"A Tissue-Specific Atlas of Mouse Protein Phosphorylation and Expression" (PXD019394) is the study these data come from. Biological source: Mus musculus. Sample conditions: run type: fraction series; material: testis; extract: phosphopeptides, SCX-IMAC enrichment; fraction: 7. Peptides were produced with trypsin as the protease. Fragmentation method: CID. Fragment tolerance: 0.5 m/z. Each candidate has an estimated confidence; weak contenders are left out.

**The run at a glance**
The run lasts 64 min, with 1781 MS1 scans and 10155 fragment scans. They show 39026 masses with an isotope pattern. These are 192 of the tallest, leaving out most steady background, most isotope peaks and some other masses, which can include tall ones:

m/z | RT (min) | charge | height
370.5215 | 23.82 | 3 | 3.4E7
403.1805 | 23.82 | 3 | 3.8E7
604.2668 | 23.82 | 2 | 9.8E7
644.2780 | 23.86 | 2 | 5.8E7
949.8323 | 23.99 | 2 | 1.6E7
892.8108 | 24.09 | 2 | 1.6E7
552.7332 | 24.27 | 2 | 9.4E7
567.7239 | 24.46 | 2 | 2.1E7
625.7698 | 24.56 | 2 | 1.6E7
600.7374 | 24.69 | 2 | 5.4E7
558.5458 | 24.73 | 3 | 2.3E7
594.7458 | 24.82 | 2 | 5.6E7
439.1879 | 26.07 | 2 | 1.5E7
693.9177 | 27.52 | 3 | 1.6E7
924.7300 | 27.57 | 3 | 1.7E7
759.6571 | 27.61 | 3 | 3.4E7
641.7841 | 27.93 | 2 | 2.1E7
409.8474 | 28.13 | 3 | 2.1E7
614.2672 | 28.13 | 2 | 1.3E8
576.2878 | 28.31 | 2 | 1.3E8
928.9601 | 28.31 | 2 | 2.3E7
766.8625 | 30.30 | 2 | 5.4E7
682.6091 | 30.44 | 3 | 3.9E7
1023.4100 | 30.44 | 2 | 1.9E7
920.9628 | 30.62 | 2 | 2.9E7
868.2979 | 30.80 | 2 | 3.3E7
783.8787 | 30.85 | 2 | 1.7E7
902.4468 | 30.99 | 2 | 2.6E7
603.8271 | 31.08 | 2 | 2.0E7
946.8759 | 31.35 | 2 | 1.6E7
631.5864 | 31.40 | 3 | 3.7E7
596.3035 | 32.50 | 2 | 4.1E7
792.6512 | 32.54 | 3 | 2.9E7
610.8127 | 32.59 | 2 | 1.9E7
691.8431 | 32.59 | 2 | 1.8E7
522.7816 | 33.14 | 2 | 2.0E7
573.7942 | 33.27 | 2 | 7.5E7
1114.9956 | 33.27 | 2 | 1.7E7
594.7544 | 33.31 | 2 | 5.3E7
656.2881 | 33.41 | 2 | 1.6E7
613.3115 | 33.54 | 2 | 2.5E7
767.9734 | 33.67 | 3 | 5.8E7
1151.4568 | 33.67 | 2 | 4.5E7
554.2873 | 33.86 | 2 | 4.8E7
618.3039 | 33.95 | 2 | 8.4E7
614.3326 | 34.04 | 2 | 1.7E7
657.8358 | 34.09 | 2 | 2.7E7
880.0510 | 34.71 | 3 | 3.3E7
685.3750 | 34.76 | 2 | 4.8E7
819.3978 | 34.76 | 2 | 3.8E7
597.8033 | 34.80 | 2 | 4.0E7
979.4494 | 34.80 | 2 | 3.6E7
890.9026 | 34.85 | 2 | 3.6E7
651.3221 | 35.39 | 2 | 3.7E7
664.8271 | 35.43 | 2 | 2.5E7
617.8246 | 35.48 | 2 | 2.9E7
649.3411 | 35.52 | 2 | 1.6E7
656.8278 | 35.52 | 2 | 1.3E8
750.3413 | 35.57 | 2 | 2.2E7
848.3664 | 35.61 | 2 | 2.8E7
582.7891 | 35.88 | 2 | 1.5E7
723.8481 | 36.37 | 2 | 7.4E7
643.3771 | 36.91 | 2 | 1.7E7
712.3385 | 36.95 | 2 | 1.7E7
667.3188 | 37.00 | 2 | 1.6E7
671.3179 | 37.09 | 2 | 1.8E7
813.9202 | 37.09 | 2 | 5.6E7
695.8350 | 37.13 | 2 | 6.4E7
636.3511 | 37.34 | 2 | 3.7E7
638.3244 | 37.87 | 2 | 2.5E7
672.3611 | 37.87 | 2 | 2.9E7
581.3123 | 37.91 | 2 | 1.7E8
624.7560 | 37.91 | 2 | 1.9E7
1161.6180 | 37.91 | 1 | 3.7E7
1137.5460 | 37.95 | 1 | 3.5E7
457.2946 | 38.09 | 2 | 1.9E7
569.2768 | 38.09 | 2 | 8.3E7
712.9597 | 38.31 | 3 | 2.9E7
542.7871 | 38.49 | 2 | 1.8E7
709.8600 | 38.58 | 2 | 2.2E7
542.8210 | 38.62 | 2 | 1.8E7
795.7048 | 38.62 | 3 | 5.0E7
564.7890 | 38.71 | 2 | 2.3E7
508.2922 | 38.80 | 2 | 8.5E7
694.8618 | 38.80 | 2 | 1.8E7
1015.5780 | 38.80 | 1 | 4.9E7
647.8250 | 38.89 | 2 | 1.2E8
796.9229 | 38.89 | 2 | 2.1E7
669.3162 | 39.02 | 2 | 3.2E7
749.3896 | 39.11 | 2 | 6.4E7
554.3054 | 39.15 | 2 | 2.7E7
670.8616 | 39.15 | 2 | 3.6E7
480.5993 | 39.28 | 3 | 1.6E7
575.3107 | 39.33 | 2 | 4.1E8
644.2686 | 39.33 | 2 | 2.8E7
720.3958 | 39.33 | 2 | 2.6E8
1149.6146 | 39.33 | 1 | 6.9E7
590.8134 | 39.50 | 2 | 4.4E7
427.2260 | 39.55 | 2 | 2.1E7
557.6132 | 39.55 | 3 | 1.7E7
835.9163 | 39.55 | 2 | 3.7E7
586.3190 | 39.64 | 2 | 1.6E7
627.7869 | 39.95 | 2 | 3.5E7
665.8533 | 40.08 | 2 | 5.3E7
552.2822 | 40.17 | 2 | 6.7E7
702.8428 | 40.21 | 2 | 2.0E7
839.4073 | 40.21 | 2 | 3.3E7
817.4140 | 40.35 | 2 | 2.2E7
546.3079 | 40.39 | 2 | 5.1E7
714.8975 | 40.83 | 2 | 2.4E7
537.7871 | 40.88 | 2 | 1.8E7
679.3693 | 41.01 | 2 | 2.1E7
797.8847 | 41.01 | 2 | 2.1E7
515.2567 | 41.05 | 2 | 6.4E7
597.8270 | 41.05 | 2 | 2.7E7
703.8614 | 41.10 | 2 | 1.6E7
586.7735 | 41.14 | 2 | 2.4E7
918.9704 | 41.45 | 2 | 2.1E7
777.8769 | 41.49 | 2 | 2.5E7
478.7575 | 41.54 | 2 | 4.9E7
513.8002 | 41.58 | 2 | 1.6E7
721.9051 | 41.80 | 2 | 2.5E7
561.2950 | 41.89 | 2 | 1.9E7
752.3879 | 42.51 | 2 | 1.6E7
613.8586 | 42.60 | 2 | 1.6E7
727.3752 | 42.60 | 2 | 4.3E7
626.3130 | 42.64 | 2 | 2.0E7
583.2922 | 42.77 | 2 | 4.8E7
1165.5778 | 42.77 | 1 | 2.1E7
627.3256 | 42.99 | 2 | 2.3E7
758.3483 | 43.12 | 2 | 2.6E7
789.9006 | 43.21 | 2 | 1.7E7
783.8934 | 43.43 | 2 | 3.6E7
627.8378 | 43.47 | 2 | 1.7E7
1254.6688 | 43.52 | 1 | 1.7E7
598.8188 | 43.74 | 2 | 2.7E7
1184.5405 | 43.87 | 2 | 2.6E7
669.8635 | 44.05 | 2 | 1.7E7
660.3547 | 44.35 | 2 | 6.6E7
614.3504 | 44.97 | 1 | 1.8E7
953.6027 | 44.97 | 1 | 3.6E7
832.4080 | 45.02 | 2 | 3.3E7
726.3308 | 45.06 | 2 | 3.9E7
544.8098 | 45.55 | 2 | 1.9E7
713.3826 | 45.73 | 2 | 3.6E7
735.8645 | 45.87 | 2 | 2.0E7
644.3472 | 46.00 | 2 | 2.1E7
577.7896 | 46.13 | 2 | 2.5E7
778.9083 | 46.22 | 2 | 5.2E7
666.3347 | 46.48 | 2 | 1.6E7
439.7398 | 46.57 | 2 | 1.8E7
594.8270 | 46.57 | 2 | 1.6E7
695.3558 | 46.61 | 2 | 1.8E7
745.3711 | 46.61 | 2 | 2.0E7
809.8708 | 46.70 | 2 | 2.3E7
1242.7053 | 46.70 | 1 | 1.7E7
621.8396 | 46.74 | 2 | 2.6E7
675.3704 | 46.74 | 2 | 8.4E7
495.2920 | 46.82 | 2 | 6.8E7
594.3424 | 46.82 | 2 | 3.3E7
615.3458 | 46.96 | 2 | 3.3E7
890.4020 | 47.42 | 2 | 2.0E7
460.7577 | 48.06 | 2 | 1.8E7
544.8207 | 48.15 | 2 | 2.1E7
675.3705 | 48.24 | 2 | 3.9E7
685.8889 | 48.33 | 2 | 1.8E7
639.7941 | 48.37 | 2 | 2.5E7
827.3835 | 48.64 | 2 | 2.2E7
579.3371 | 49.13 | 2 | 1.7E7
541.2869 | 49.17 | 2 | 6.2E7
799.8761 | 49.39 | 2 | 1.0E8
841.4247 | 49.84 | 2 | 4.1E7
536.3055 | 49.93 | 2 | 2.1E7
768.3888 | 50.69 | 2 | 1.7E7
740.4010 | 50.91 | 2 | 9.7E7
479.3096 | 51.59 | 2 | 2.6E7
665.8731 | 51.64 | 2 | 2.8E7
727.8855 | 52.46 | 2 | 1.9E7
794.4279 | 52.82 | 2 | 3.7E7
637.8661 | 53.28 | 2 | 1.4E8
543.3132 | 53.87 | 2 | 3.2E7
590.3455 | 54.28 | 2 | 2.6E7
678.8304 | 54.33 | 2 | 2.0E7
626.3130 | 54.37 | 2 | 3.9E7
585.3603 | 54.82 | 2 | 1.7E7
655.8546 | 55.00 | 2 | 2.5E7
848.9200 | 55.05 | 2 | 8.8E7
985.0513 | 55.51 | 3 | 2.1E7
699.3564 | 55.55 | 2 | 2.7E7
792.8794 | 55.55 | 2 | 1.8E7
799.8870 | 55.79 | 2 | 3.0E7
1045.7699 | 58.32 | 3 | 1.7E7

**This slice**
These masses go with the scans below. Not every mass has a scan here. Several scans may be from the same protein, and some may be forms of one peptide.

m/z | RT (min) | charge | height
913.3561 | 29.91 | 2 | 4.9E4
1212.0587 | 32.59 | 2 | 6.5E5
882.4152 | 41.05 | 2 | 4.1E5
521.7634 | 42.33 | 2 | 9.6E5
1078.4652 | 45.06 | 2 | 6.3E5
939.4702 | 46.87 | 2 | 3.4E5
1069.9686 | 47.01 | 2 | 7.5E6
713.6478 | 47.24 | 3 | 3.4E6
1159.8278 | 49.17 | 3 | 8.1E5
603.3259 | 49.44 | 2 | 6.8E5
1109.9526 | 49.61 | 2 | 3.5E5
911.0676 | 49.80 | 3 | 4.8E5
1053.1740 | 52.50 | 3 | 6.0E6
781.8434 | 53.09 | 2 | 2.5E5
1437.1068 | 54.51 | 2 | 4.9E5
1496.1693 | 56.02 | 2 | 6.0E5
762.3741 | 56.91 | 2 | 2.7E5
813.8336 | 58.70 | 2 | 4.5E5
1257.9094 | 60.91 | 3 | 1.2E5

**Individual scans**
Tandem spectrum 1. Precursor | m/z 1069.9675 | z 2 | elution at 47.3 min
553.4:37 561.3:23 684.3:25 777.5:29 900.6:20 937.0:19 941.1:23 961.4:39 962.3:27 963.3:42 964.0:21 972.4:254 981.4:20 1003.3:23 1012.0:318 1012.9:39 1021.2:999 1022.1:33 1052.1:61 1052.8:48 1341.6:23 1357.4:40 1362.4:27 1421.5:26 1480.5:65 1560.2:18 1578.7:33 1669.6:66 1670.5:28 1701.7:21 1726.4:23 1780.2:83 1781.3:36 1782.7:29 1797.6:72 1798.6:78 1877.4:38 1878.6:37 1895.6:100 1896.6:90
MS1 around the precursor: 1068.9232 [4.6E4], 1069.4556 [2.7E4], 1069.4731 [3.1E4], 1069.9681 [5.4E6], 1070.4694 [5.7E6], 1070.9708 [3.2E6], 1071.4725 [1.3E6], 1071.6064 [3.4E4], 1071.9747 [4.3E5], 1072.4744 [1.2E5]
Interpreted peaks: parent-H3PO4++ 1021.2 | b16 1895.6 | b16 13C 1896.6 | b16-H3PO4 1797.6 | y14 1669.6 | b13-H3PO4 1480.5 | y12-H3PO4 1357.4 | y9-H3PO4 961.4 | b5-H2O 553.4 | b13 1578.7 | y7 777.5 | b15 1782.7 | y14 13C 1670.5 | y9-H3PO4 13C 962.3 | b11 1362.4 | a12 1421.5 | b6 684.3 | y5 561.3 | y11 1341.6
Top hit: KIVETINS(+79.97)DS(+79.97)DSEFGIPK - 0.90

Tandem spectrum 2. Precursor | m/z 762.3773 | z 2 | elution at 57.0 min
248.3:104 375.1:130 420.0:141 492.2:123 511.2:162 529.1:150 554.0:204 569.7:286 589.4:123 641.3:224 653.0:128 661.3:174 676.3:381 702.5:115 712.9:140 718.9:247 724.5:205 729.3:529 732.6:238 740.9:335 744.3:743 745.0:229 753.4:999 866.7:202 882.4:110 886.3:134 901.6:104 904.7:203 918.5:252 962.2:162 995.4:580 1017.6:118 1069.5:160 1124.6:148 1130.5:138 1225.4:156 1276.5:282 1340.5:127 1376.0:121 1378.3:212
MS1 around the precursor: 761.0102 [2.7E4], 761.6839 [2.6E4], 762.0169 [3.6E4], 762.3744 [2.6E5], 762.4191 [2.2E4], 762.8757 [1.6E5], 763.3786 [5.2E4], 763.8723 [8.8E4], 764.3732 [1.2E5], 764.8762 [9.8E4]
Interpreted peaks: y8 995.4 | b11 1276.5 | b8 918.5 | y12++ 718.9 | b6-NH3 641.3 | y9-H2O++ 554.0 | y7 866.7 | b5-H2O 511.2 | y10 1225.4 | b5 529.1 | y9 1124.6 | y4 492.2 | y2 248.3
Top hit: SPNTEEIFNMLTK - 0.99

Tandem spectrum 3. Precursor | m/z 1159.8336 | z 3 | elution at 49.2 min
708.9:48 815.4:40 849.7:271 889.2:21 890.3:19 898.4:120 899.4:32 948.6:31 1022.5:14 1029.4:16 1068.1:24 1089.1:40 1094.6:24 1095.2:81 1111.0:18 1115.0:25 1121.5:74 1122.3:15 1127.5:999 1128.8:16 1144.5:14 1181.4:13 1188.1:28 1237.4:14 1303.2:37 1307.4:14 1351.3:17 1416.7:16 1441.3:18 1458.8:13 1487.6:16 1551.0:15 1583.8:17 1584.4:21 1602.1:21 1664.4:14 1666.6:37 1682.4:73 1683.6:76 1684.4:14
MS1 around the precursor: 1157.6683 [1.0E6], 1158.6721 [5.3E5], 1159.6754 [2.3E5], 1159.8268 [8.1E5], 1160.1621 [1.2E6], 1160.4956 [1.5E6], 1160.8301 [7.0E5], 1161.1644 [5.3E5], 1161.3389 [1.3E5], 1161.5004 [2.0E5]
Interpreted peaks: parent-H3PO4+++ 1127.5 | y16-H3PO4++ or y15++ 849.7 | y16++ 898.4 | y13++ 708.9 | b30++ 1666.6
Top hit: VKAS(+79.97)PITNDGEDEFVPS(+79.97)DGLDKDEYAFSSGK - 0.65; VKASPIT(+79.97)NDGEDEFVPS(+79.97)DGLDKDEYAFSSGK - 0.05; VKAS(+79.97)PITNDGEDEFVPSDGLDKDEYAFS(+79.97)SGK - 0.05; VKAS(+79.97)PITNDGEDEFVPSDGLDKDEYAFSS(+79.97)GK - 0.05; something else - 0.20
The fragments leave the site open.

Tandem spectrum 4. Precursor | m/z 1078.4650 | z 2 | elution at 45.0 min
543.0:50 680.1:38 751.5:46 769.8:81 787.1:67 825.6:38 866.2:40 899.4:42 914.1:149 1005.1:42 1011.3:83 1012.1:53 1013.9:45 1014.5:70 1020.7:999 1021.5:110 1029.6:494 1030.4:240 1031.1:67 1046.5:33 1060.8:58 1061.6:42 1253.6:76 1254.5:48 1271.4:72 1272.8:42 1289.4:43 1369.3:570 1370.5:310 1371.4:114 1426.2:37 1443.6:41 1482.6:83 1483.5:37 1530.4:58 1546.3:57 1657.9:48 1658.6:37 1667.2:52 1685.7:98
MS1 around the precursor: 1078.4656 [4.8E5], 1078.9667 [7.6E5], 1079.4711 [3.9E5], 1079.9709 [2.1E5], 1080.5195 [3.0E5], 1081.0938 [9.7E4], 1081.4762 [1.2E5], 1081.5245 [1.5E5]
Interpreted peaks: y11 1369.3 | parent-H3PO4++ 1029.6 | y11 13C 1370.5 | y15++ 914.1 | b15-H3PO4 1685.7 | y12 1482.6 | y11-H3PO4 1271.4 | y8 1014.5 | b7 787.1 | y14-H3PO4 1657.9 | b8-H2O 866.2 | y12 13C 1483.5
Top hit: ISEASWLPEEHYSSS(+79.97)PEK - 0.70; ISEASWLPEEHYS(+79.97)SSPEK - 0.15; ISEASWLPEEHYSS(+79.97)SPEK - 0.15
The fragments leave the site open.

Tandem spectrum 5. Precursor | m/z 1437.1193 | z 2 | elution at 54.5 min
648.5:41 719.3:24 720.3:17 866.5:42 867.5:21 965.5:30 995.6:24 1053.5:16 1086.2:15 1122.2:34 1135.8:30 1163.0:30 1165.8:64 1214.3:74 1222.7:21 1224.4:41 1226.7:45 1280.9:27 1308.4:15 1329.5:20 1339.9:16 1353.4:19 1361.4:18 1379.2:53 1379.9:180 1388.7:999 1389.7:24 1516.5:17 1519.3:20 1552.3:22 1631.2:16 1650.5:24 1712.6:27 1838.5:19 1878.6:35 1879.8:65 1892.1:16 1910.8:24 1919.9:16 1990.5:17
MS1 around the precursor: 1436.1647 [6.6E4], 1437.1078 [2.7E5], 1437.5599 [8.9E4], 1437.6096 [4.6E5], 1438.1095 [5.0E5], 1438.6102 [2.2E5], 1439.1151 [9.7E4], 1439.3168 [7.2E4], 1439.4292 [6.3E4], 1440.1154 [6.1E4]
Interpreted peaks: y22++ 1214.3 | y8 866.5 | y6 648.5 | y12 1224.4 | y9 965.5 | y7 719.3 | y23-H3PO4++ 1222.7 | y8 13C 867.5 | b13-H2O 1516.5
Top hit: SEDDSAKFDS(+79.97)NEEDTASVFAPSFGLK - 0.75; something else - 0.25

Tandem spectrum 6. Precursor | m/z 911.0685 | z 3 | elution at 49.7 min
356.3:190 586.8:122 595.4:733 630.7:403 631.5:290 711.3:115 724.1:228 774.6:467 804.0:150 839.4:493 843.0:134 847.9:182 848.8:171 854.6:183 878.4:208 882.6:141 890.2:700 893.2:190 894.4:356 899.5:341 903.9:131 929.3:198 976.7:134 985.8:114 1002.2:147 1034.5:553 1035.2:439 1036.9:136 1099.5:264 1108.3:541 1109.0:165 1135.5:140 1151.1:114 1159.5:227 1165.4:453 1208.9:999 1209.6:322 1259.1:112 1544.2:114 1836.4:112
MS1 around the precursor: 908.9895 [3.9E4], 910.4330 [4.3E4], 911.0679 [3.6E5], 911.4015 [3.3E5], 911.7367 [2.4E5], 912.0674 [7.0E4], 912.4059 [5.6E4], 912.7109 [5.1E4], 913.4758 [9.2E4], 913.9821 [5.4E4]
Interpreted peaks: y21++ 1208.9 | y10++ 595.4 | b8-H2O 890.2 | y18++ 1034.5 | y19++ or b20++ 1108.3 | y14++ 774.6 | y20++ 1165.4 | y11++ 630.7 | y13++ 724.1 | y21-H3PO4++ 1159.5 | y7 878.4 | y6++ 356.3 | y15++ 847.9 | b18-H2O++ 1002.2 | y17++ 976.7 | y16-NH3++ or y16-H2O++ 903.9 | y6 711.3 | y18-H3PO4++ 985.8
Top hit: TDVSNFDEEFTGEAPTLS(+79.97)PPRDAR - 0.90; TDVSNFDEEFTGEAPT(+79.97)LSPPRDAR - 0.10
The fragments leave the site open.

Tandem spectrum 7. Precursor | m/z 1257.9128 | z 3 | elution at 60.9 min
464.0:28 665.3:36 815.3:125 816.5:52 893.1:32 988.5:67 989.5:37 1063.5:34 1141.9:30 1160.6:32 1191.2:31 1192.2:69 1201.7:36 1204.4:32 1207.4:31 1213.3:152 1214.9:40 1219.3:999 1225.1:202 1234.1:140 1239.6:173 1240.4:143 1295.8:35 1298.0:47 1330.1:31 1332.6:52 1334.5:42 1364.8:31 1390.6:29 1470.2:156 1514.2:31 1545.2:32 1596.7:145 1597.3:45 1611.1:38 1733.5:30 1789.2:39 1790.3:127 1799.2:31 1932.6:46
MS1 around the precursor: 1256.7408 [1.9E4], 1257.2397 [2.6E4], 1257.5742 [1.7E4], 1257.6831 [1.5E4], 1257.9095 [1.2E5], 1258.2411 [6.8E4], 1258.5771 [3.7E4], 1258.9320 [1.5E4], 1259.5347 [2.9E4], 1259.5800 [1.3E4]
Interpreted peaks: b21++ 1219.3 | parent-H3PO4+++ 1225.1 | b32-NH3++ 1790.3 | y8 988.5 | y12 1332.6 | b32-H2O++ 1789.2 | b29++ 1611.1 | y8 13C 989.5 | y5 665.3 | y10 1160.6
Top hit: QRLTPRPS(+79.97)PS(+79.97)PMIESTPMSIAGDATPLLDEMDR isolated at M+2 - 0.10; QRLT(+79.97)PRPSPS(+79.97)PMIESTPMSIAGDATPLLDEMDR isolated at M+2 - 0.05; QRLT(+79.97)PRPS(+79.97)PSPMIESTPMSIAGDATPLLDEMDR isolated at M+2 - 0.05; QRLTPRPS(+79.97)PSPMIEST(+79.97)PMSIAGDATPLLDEMDR isolated at M+2 - 0.05; something else - 0.75
The fragments leave the site open.

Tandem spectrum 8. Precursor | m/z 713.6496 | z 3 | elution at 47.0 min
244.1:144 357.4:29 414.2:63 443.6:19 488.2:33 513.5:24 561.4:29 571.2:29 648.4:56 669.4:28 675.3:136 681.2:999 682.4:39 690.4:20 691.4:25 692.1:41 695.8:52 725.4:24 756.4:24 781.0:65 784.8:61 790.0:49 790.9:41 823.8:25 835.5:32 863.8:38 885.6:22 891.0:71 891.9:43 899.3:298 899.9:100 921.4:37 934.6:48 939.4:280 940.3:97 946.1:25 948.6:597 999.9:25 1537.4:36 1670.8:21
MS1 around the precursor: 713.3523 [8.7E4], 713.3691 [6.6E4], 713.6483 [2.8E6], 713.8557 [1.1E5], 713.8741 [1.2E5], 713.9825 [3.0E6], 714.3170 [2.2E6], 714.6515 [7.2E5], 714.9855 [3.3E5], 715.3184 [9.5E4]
Interpreted peaks: parent-H3PO4+++ 681.2 | b16++ 948.6 | b16-H3PO4++ 899.3 | b16-H2O++ 939.4 | y2 244.1 | y15++ 899.9 | y15-H2O++ 891.0 | b13-H2O++ 781.0 | y4 414.2 | y13++ 784.8 | b13++ 790.0 | y14++ 835.5 | b5 571.2 | y3 357.4 | y5 561.4 | b12++ 725.4 | b8 885.6 | y6 690.4
Top hit: KIVETINSDS(+79.97)DS(+79.97)EFGIPK - 0.70; KIVETINS(+79.97)DS(+79.97)DSEFGIPK - 0.15; KIVETINS(+79.97)DSDS(+79.97)EFGIPK - 0.10
The fragments leave the site open.

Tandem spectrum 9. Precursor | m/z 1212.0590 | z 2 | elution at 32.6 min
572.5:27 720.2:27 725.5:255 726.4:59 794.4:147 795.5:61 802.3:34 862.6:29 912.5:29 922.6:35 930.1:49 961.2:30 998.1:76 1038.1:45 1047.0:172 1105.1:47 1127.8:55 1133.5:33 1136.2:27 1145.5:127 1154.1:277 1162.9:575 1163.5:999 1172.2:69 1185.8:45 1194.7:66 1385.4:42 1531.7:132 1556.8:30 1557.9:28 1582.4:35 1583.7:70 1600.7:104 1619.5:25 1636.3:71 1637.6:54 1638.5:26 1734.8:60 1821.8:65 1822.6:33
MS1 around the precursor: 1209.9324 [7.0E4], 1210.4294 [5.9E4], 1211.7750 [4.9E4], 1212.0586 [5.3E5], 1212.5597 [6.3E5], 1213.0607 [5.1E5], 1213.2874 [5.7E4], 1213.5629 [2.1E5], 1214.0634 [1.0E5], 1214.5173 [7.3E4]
Interpreted peaks: parent-H3PO4++ 1163.5 | y7 725.5 | y20++ 1047.0 | y8-H3PO4 794.4 | b15 1531.7 | b16-H3PO4 1600.7 | y20-H3PO4++ 998.1 | y17 1821.8 | y8-H3PO4 13C 795.5 | y16 1734.8 | y7 13C 726.4 | y15 1637.6 | y20-H2O++ 1038.1 | b14-H2O 1385.4 | y9-H3PO4 922.6 | y17 13C 1822.6 | y18++ 961.2 | b10-H2O 912.5 | y17-H3PO4++ 862.6 | y15 13C 1638.5
Top hit: SQDATVSPGSEQSEKS(+79.97)PGPIVSR - 0.75; SQDATVSPGS(+79.97)EQSEKSPGPIVSR - 0.05; something else - 0.20
The fragments leave the site open.

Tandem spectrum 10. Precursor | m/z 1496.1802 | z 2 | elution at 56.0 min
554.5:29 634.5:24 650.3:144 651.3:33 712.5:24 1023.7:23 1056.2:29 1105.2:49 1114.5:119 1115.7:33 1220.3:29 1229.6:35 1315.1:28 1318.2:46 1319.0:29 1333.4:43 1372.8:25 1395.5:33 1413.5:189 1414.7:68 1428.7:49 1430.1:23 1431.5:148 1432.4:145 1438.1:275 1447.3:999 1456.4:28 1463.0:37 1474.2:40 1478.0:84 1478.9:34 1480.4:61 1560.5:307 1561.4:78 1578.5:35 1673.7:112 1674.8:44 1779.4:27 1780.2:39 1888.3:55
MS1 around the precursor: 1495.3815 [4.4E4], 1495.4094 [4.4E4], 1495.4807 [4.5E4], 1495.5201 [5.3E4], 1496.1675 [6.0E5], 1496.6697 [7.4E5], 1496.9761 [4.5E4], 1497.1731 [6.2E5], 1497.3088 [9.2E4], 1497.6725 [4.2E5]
Interpreted peaks: parent-H3PO4++ 1447.3 | y14 1560.5 | y13 or b12-H2O 1413.5 | b12 1431.5 | b12 13C 1432.4 | y6 650.3 | y10 1114.5 | y15 1673.7 | b13-H3PO4 1480.4 | b10-H3PO4 1105.2 | b11 1318.2 | y15 13C 1674.8 | b12-H3PO4 1333.4 | y11 1229.6 | b13 1578.5 | y13-H2O 1395.5 | y6 13C 651.3 | y10 13C 1115.7 | b11 13C 1319.0 | b11-H3PO4 1220.3 | b16-H3PO4 1779.4
Top hit: KTSFDQDS(+79.97)DVDIFPSDFTSEPPALPR - 0.35; KTS(+79.97)FDQDSDVDIFPSDFTSEPPALPR - 0.35; KT(+79.97)SFDQDSDVDIFPSDFTSEPPALPR - 0.15
The fragments leave the site open.

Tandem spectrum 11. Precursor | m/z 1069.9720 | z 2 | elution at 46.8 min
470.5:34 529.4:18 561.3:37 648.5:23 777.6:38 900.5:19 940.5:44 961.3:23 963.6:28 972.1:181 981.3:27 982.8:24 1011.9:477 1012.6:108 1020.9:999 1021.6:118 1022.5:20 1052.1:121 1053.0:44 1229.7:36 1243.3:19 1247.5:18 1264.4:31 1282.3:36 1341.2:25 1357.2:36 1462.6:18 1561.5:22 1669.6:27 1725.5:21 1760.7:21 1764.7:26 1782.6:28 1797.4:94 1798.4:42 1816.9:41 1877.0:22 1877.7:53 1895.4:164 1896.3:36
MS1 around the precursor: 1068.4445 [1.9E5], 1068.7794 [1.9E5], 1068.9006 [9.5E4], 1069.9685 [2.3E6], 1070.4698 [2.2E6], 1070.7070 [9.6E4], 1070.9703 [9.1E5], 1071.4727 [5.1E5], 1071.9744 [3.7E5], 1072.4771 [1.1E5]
Same precursor as scan 1. The peaks in common include that scan's b15, b16, y5, y7 and y14.
Interpreted peaks: parent-H3PO4++ 1020.9 | b16 1895.4 | b16-H2O 1877.7 | y7 777.6 | y5 561.3 | b16 13C 1896.3 | b11-H3PO4 1264.4 | b15 1782.6 | y14 1669.6 | b15-H2O 1764.7 | y9-H3PO4 961.3 | b13-NH3 1561.5 | b14 1725.5 | y11-H3PO4 1243.3 | b10 1247.5
Top hit: KIVETINS(+79.97)DS(+79.97)DSEFGIPK - 0.85; KIVET(+79.97)INSDS(+79.97)DSEFGIPK - 0.05
The fragments leave the site open.

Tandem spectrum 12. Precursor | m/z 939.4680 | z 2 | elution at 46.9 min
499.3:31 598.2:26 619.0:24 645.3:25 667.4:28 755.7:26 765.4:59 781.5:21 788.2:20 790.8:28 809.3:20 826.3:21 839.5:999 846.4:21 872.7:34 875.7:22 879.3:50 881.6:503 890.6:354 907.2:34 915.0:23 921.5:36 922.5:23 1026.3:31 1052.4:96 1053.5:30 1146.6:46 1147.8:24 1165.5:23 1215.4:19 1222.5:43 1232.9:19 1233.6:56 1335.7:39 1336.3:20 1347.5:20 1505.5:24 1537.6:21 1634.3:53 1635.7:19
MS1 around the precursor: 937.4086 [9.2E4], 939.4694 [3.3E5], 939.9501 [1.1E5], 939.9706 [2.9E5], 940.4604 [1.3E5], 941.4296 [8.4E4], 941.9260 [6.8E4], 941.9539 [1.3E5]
Interpreted peaks: parent-H3PO4++ 890.6 | y9 1052.4 | y6 765.4 | b9-H2O 879.3 | y11 1222.5 | y12 1335.7 | b10 1026.3 | y9 13C 1053.5 | y6-H3PO4 667.4 | y5 598.2 | b14 1505.5 | y10 1165.5 | b8 826.3 | y15++ 846.4 | b8-NH3 809.3
Top hit: SVNEILGLAESS(+79.97)PKEPK - 0.95

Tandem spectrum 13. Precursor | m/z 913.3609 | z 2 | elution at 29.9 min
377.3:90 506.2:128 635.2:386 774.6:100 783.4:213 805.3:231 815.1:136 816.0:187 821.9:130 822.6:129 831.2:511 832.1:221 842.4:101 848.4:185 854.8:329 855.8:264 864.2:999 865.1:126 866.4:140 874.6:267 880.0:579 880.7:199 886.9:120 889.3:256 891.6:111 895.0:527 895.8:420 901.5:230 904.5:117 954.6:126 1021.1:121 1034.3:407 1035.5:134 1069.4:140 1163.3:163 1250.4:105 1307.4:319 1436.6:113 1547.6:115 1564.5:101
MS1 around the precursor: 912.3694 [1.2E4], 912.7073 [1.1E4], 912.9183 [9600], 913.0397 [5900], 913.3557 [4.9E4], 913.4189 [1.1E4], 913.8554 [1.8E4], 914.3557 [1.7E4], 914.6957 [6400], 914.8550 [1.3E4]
Interpreted peaks: y9 1034.3 | y5 635.2 | y12 1307.4 | y7 805.3 | y14++ 783.4 | y10 1163.3 | y9 13C 1035.5 | y4 506.2 | parent-H2O++ 904.5 | y13 1436.6 | y11 1250.4 | b14 1564.5
Top hit: MEEEGSEDNGLEEDSR - 0.99

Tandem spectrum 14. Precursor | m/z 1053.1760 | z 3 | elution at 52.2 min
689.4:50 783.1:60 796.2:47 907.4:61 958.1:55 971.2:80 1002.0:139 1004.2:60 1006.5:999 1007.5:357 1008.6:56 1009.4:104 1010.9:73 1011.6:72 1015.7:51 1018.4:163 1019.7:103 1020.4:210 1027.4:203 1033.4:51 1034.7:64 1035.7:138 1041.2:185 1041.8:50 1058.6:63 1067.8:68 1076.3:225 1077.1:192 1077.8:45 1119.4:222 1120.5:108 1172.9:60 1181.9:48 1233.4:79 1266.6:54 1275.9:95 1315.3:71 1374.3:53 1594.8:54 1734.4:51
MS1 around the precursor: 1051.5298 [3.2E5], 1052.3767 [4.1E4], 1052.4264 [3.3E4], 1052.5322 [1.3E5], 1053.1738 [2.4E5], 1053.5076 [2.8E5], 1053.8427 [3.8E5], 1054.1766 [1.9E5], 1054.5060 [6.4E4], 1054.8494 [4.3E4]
Interpreted peaks: y9 1006.5 | y9 13C 1007.5 | b23-H3PO4++ 1076.3 | y10 1119.4 | b22-H3PO4++ 1027.4 | y30-H2O+++ 1018.4 | y10 13C 1120.5 | y25++ 1275.9 | b21-H3PO4++ 971.2 | b26-H3PO4++ 1233.4 | b21-H2O++ 1010.9 | y15 1594.8 | b24++ 1181.9
Top hit: SKAPGS(+79.97)PVSSLSADQASSSTLLPLNSGEFSR - 0.25; SKAPGSPVSSLS(+79.97)ADQASSSTLLPLNSGEFSR - 0.10; S(+79.97)KAPGSPVSSLSADQASSSTLLPLNSGEFSR - 0.10; something else - 0.55
The fragments leave the site open.

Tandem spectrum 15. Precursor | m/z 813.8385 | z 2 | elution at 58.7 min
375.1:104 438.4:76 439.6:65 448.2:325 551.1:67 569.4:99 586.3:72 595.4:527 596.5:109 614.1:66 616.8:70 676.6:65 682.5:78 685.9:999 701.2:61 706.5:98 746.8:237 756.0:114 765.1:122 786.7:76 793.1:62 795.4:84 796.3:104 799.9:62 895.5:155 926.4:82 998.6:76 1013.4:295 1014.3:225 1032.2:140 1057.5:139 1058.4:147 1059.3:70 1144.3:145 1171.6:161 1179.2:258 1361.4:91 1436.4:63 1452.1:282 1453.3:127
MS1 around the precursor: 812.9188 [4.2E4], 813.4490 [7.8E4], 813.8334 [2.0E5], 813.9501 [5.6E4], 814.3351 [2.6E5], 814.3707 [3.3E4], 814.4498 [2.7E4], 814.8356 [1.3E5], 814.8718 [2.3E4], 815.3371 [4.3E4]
Interpreted peaks: no assignments
Top hit: unidentified

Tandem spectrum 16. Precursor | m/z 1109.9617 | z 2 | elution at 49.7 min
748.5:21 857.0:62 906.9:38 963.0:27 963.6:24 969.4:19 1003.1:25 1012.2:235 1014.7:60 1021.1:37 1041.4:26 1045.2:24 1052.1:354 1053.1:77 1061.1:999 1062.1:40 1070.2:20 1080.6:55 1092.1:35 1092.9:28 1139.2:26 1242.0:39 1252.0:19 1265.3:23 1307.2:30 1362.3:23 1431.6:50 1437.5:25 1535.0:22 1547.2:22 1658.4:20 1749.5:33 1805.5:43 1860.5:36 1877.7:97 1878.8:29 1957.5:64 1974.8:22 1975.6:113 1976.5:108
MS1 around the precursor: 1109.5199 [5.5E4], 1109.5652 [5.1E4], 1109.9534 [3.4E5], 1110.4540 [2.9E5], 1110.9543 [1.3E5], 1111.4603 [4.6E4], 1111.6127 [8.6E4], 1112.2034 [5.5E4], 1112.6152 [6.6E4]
Compared with scan 11, this peptide measures about 79.98 Da heavier. Moved by the same mass: scan 11's b14 to 1805.5, b16 to 1975.6, y14 to 1749.5.
Interpreted peaks: parent-H3PO4++ 1061.1 | b16 1975.6 | b16 13C 1976.5 | b16-H3PO4 1877.7 | b16-H2O 1957.5 | b9 1080.6 | b12-H3PO4 1431.6 | b14 1805.5 | y15-H2O 1860.5 | y14 1749.5 | b16-H3PO4 13C 1878.8 | y9 1139.2 | y9-H3PO4 1041.4 | y12-H3PO4 1437.5 | b11 1362.3 | b17-H3PO4 1974.8 | b13 1658.4
Top hit: KIVETINS(+79.97)DS(+79.97)DS(+79.97)EFGIPK - 0.75; KIVET(+79.97)INSDS(+79.97)DS(+79.97)EFGIPK - 0.15
The fragments leave the site open.

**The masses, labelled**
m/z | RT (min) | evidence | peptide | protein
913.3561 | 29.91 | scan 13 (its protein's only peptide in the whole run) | MEEEGSEDNGLEEDSR | Safb2 (rests on one peptide)
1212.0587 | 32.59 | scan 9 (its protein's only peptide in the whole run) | SQDATVSPGSEQSEKS(+79.97)PGPIVSR (uncertain) | Zc3hc1, if the peptide is right (rests on one peptide)
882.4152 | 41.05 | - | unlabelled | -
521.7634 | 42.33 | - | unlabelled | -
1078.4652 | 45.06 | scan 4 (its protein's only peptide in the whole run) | ISEASWLPEEHYSSS(+79.97)PEK (site uncertain) | Dmxl1 (rests on one peptide)
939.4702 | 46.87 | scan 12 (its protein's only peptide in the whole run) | SVNEILGLAESS(+79.97)PKEPK | Caap1 (rests on one peptide)
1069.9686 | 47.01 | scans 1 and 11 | KIVETINS(+79.97)DS(+79.97)DSEFGIPK | Top2b
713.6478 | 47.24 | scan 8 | KIVETINSDS(+79.97)DS(+79.97)EFGIPK (site uncertain) | Top2b
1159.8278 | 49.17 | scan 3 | VKAS(+79.97)PITNDGEDEFVPS(+79.97)DGLDKDEYAFSSGK (site uncertain) | Top2b
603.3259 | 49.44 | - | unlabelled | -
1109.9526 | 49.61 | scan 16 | KIVETINS(+79.97)DS(+79.97)DS(+79.97)EFGIPK (site uncertain) | Top2b
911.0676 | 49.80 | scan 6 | TDVSNFDEEFTGEAPTLS(+79.97)PPRDAR (site uncertain) | Pkn1
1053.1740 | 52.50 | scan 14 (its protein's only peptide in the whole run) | SKAPGS(+79.97)PVSSLSADQASSSTLLPLNSGEFSR (only a guess) | Aspscr1, if the peptide is right (rests on one peptide)
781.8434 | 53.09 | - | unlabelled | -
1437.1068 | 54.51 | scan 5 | SEDDSAKFDS(+79.97)NEEDTASVFAPSFGLK (uncertain) | Top2b, if the peptide is right
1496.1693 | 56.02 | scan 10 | KTSFDQDS(+79.97)DVDIFPSDFTSEPPALPR (site uncertain) | Top2b
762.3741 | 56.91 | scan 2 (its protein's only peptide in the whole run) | SPNTEEIFNMLTK | Supt6h (rests on one peptide)
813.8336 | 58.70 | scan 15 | unlabelled | -
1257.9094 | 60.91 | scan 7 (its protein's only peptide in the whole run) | QRLTPRPS(+79.97)PS(+79.97)PMIESTPMSIAGDATPLLDEMDR isolated at M+2 (only a guess) | Supt6h, if the peptide is right (rests on one peptide)

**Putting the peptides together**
- Scans 1, 3, 8, 10, 11 and 16: 3 peptides of DNA topoisomerase 2-beta (Top2b, Q64511). These scans cover residues 1384-1414, 1502-1519 and 1561-1586 of its 1612 residues. Scan 5 may belong here too.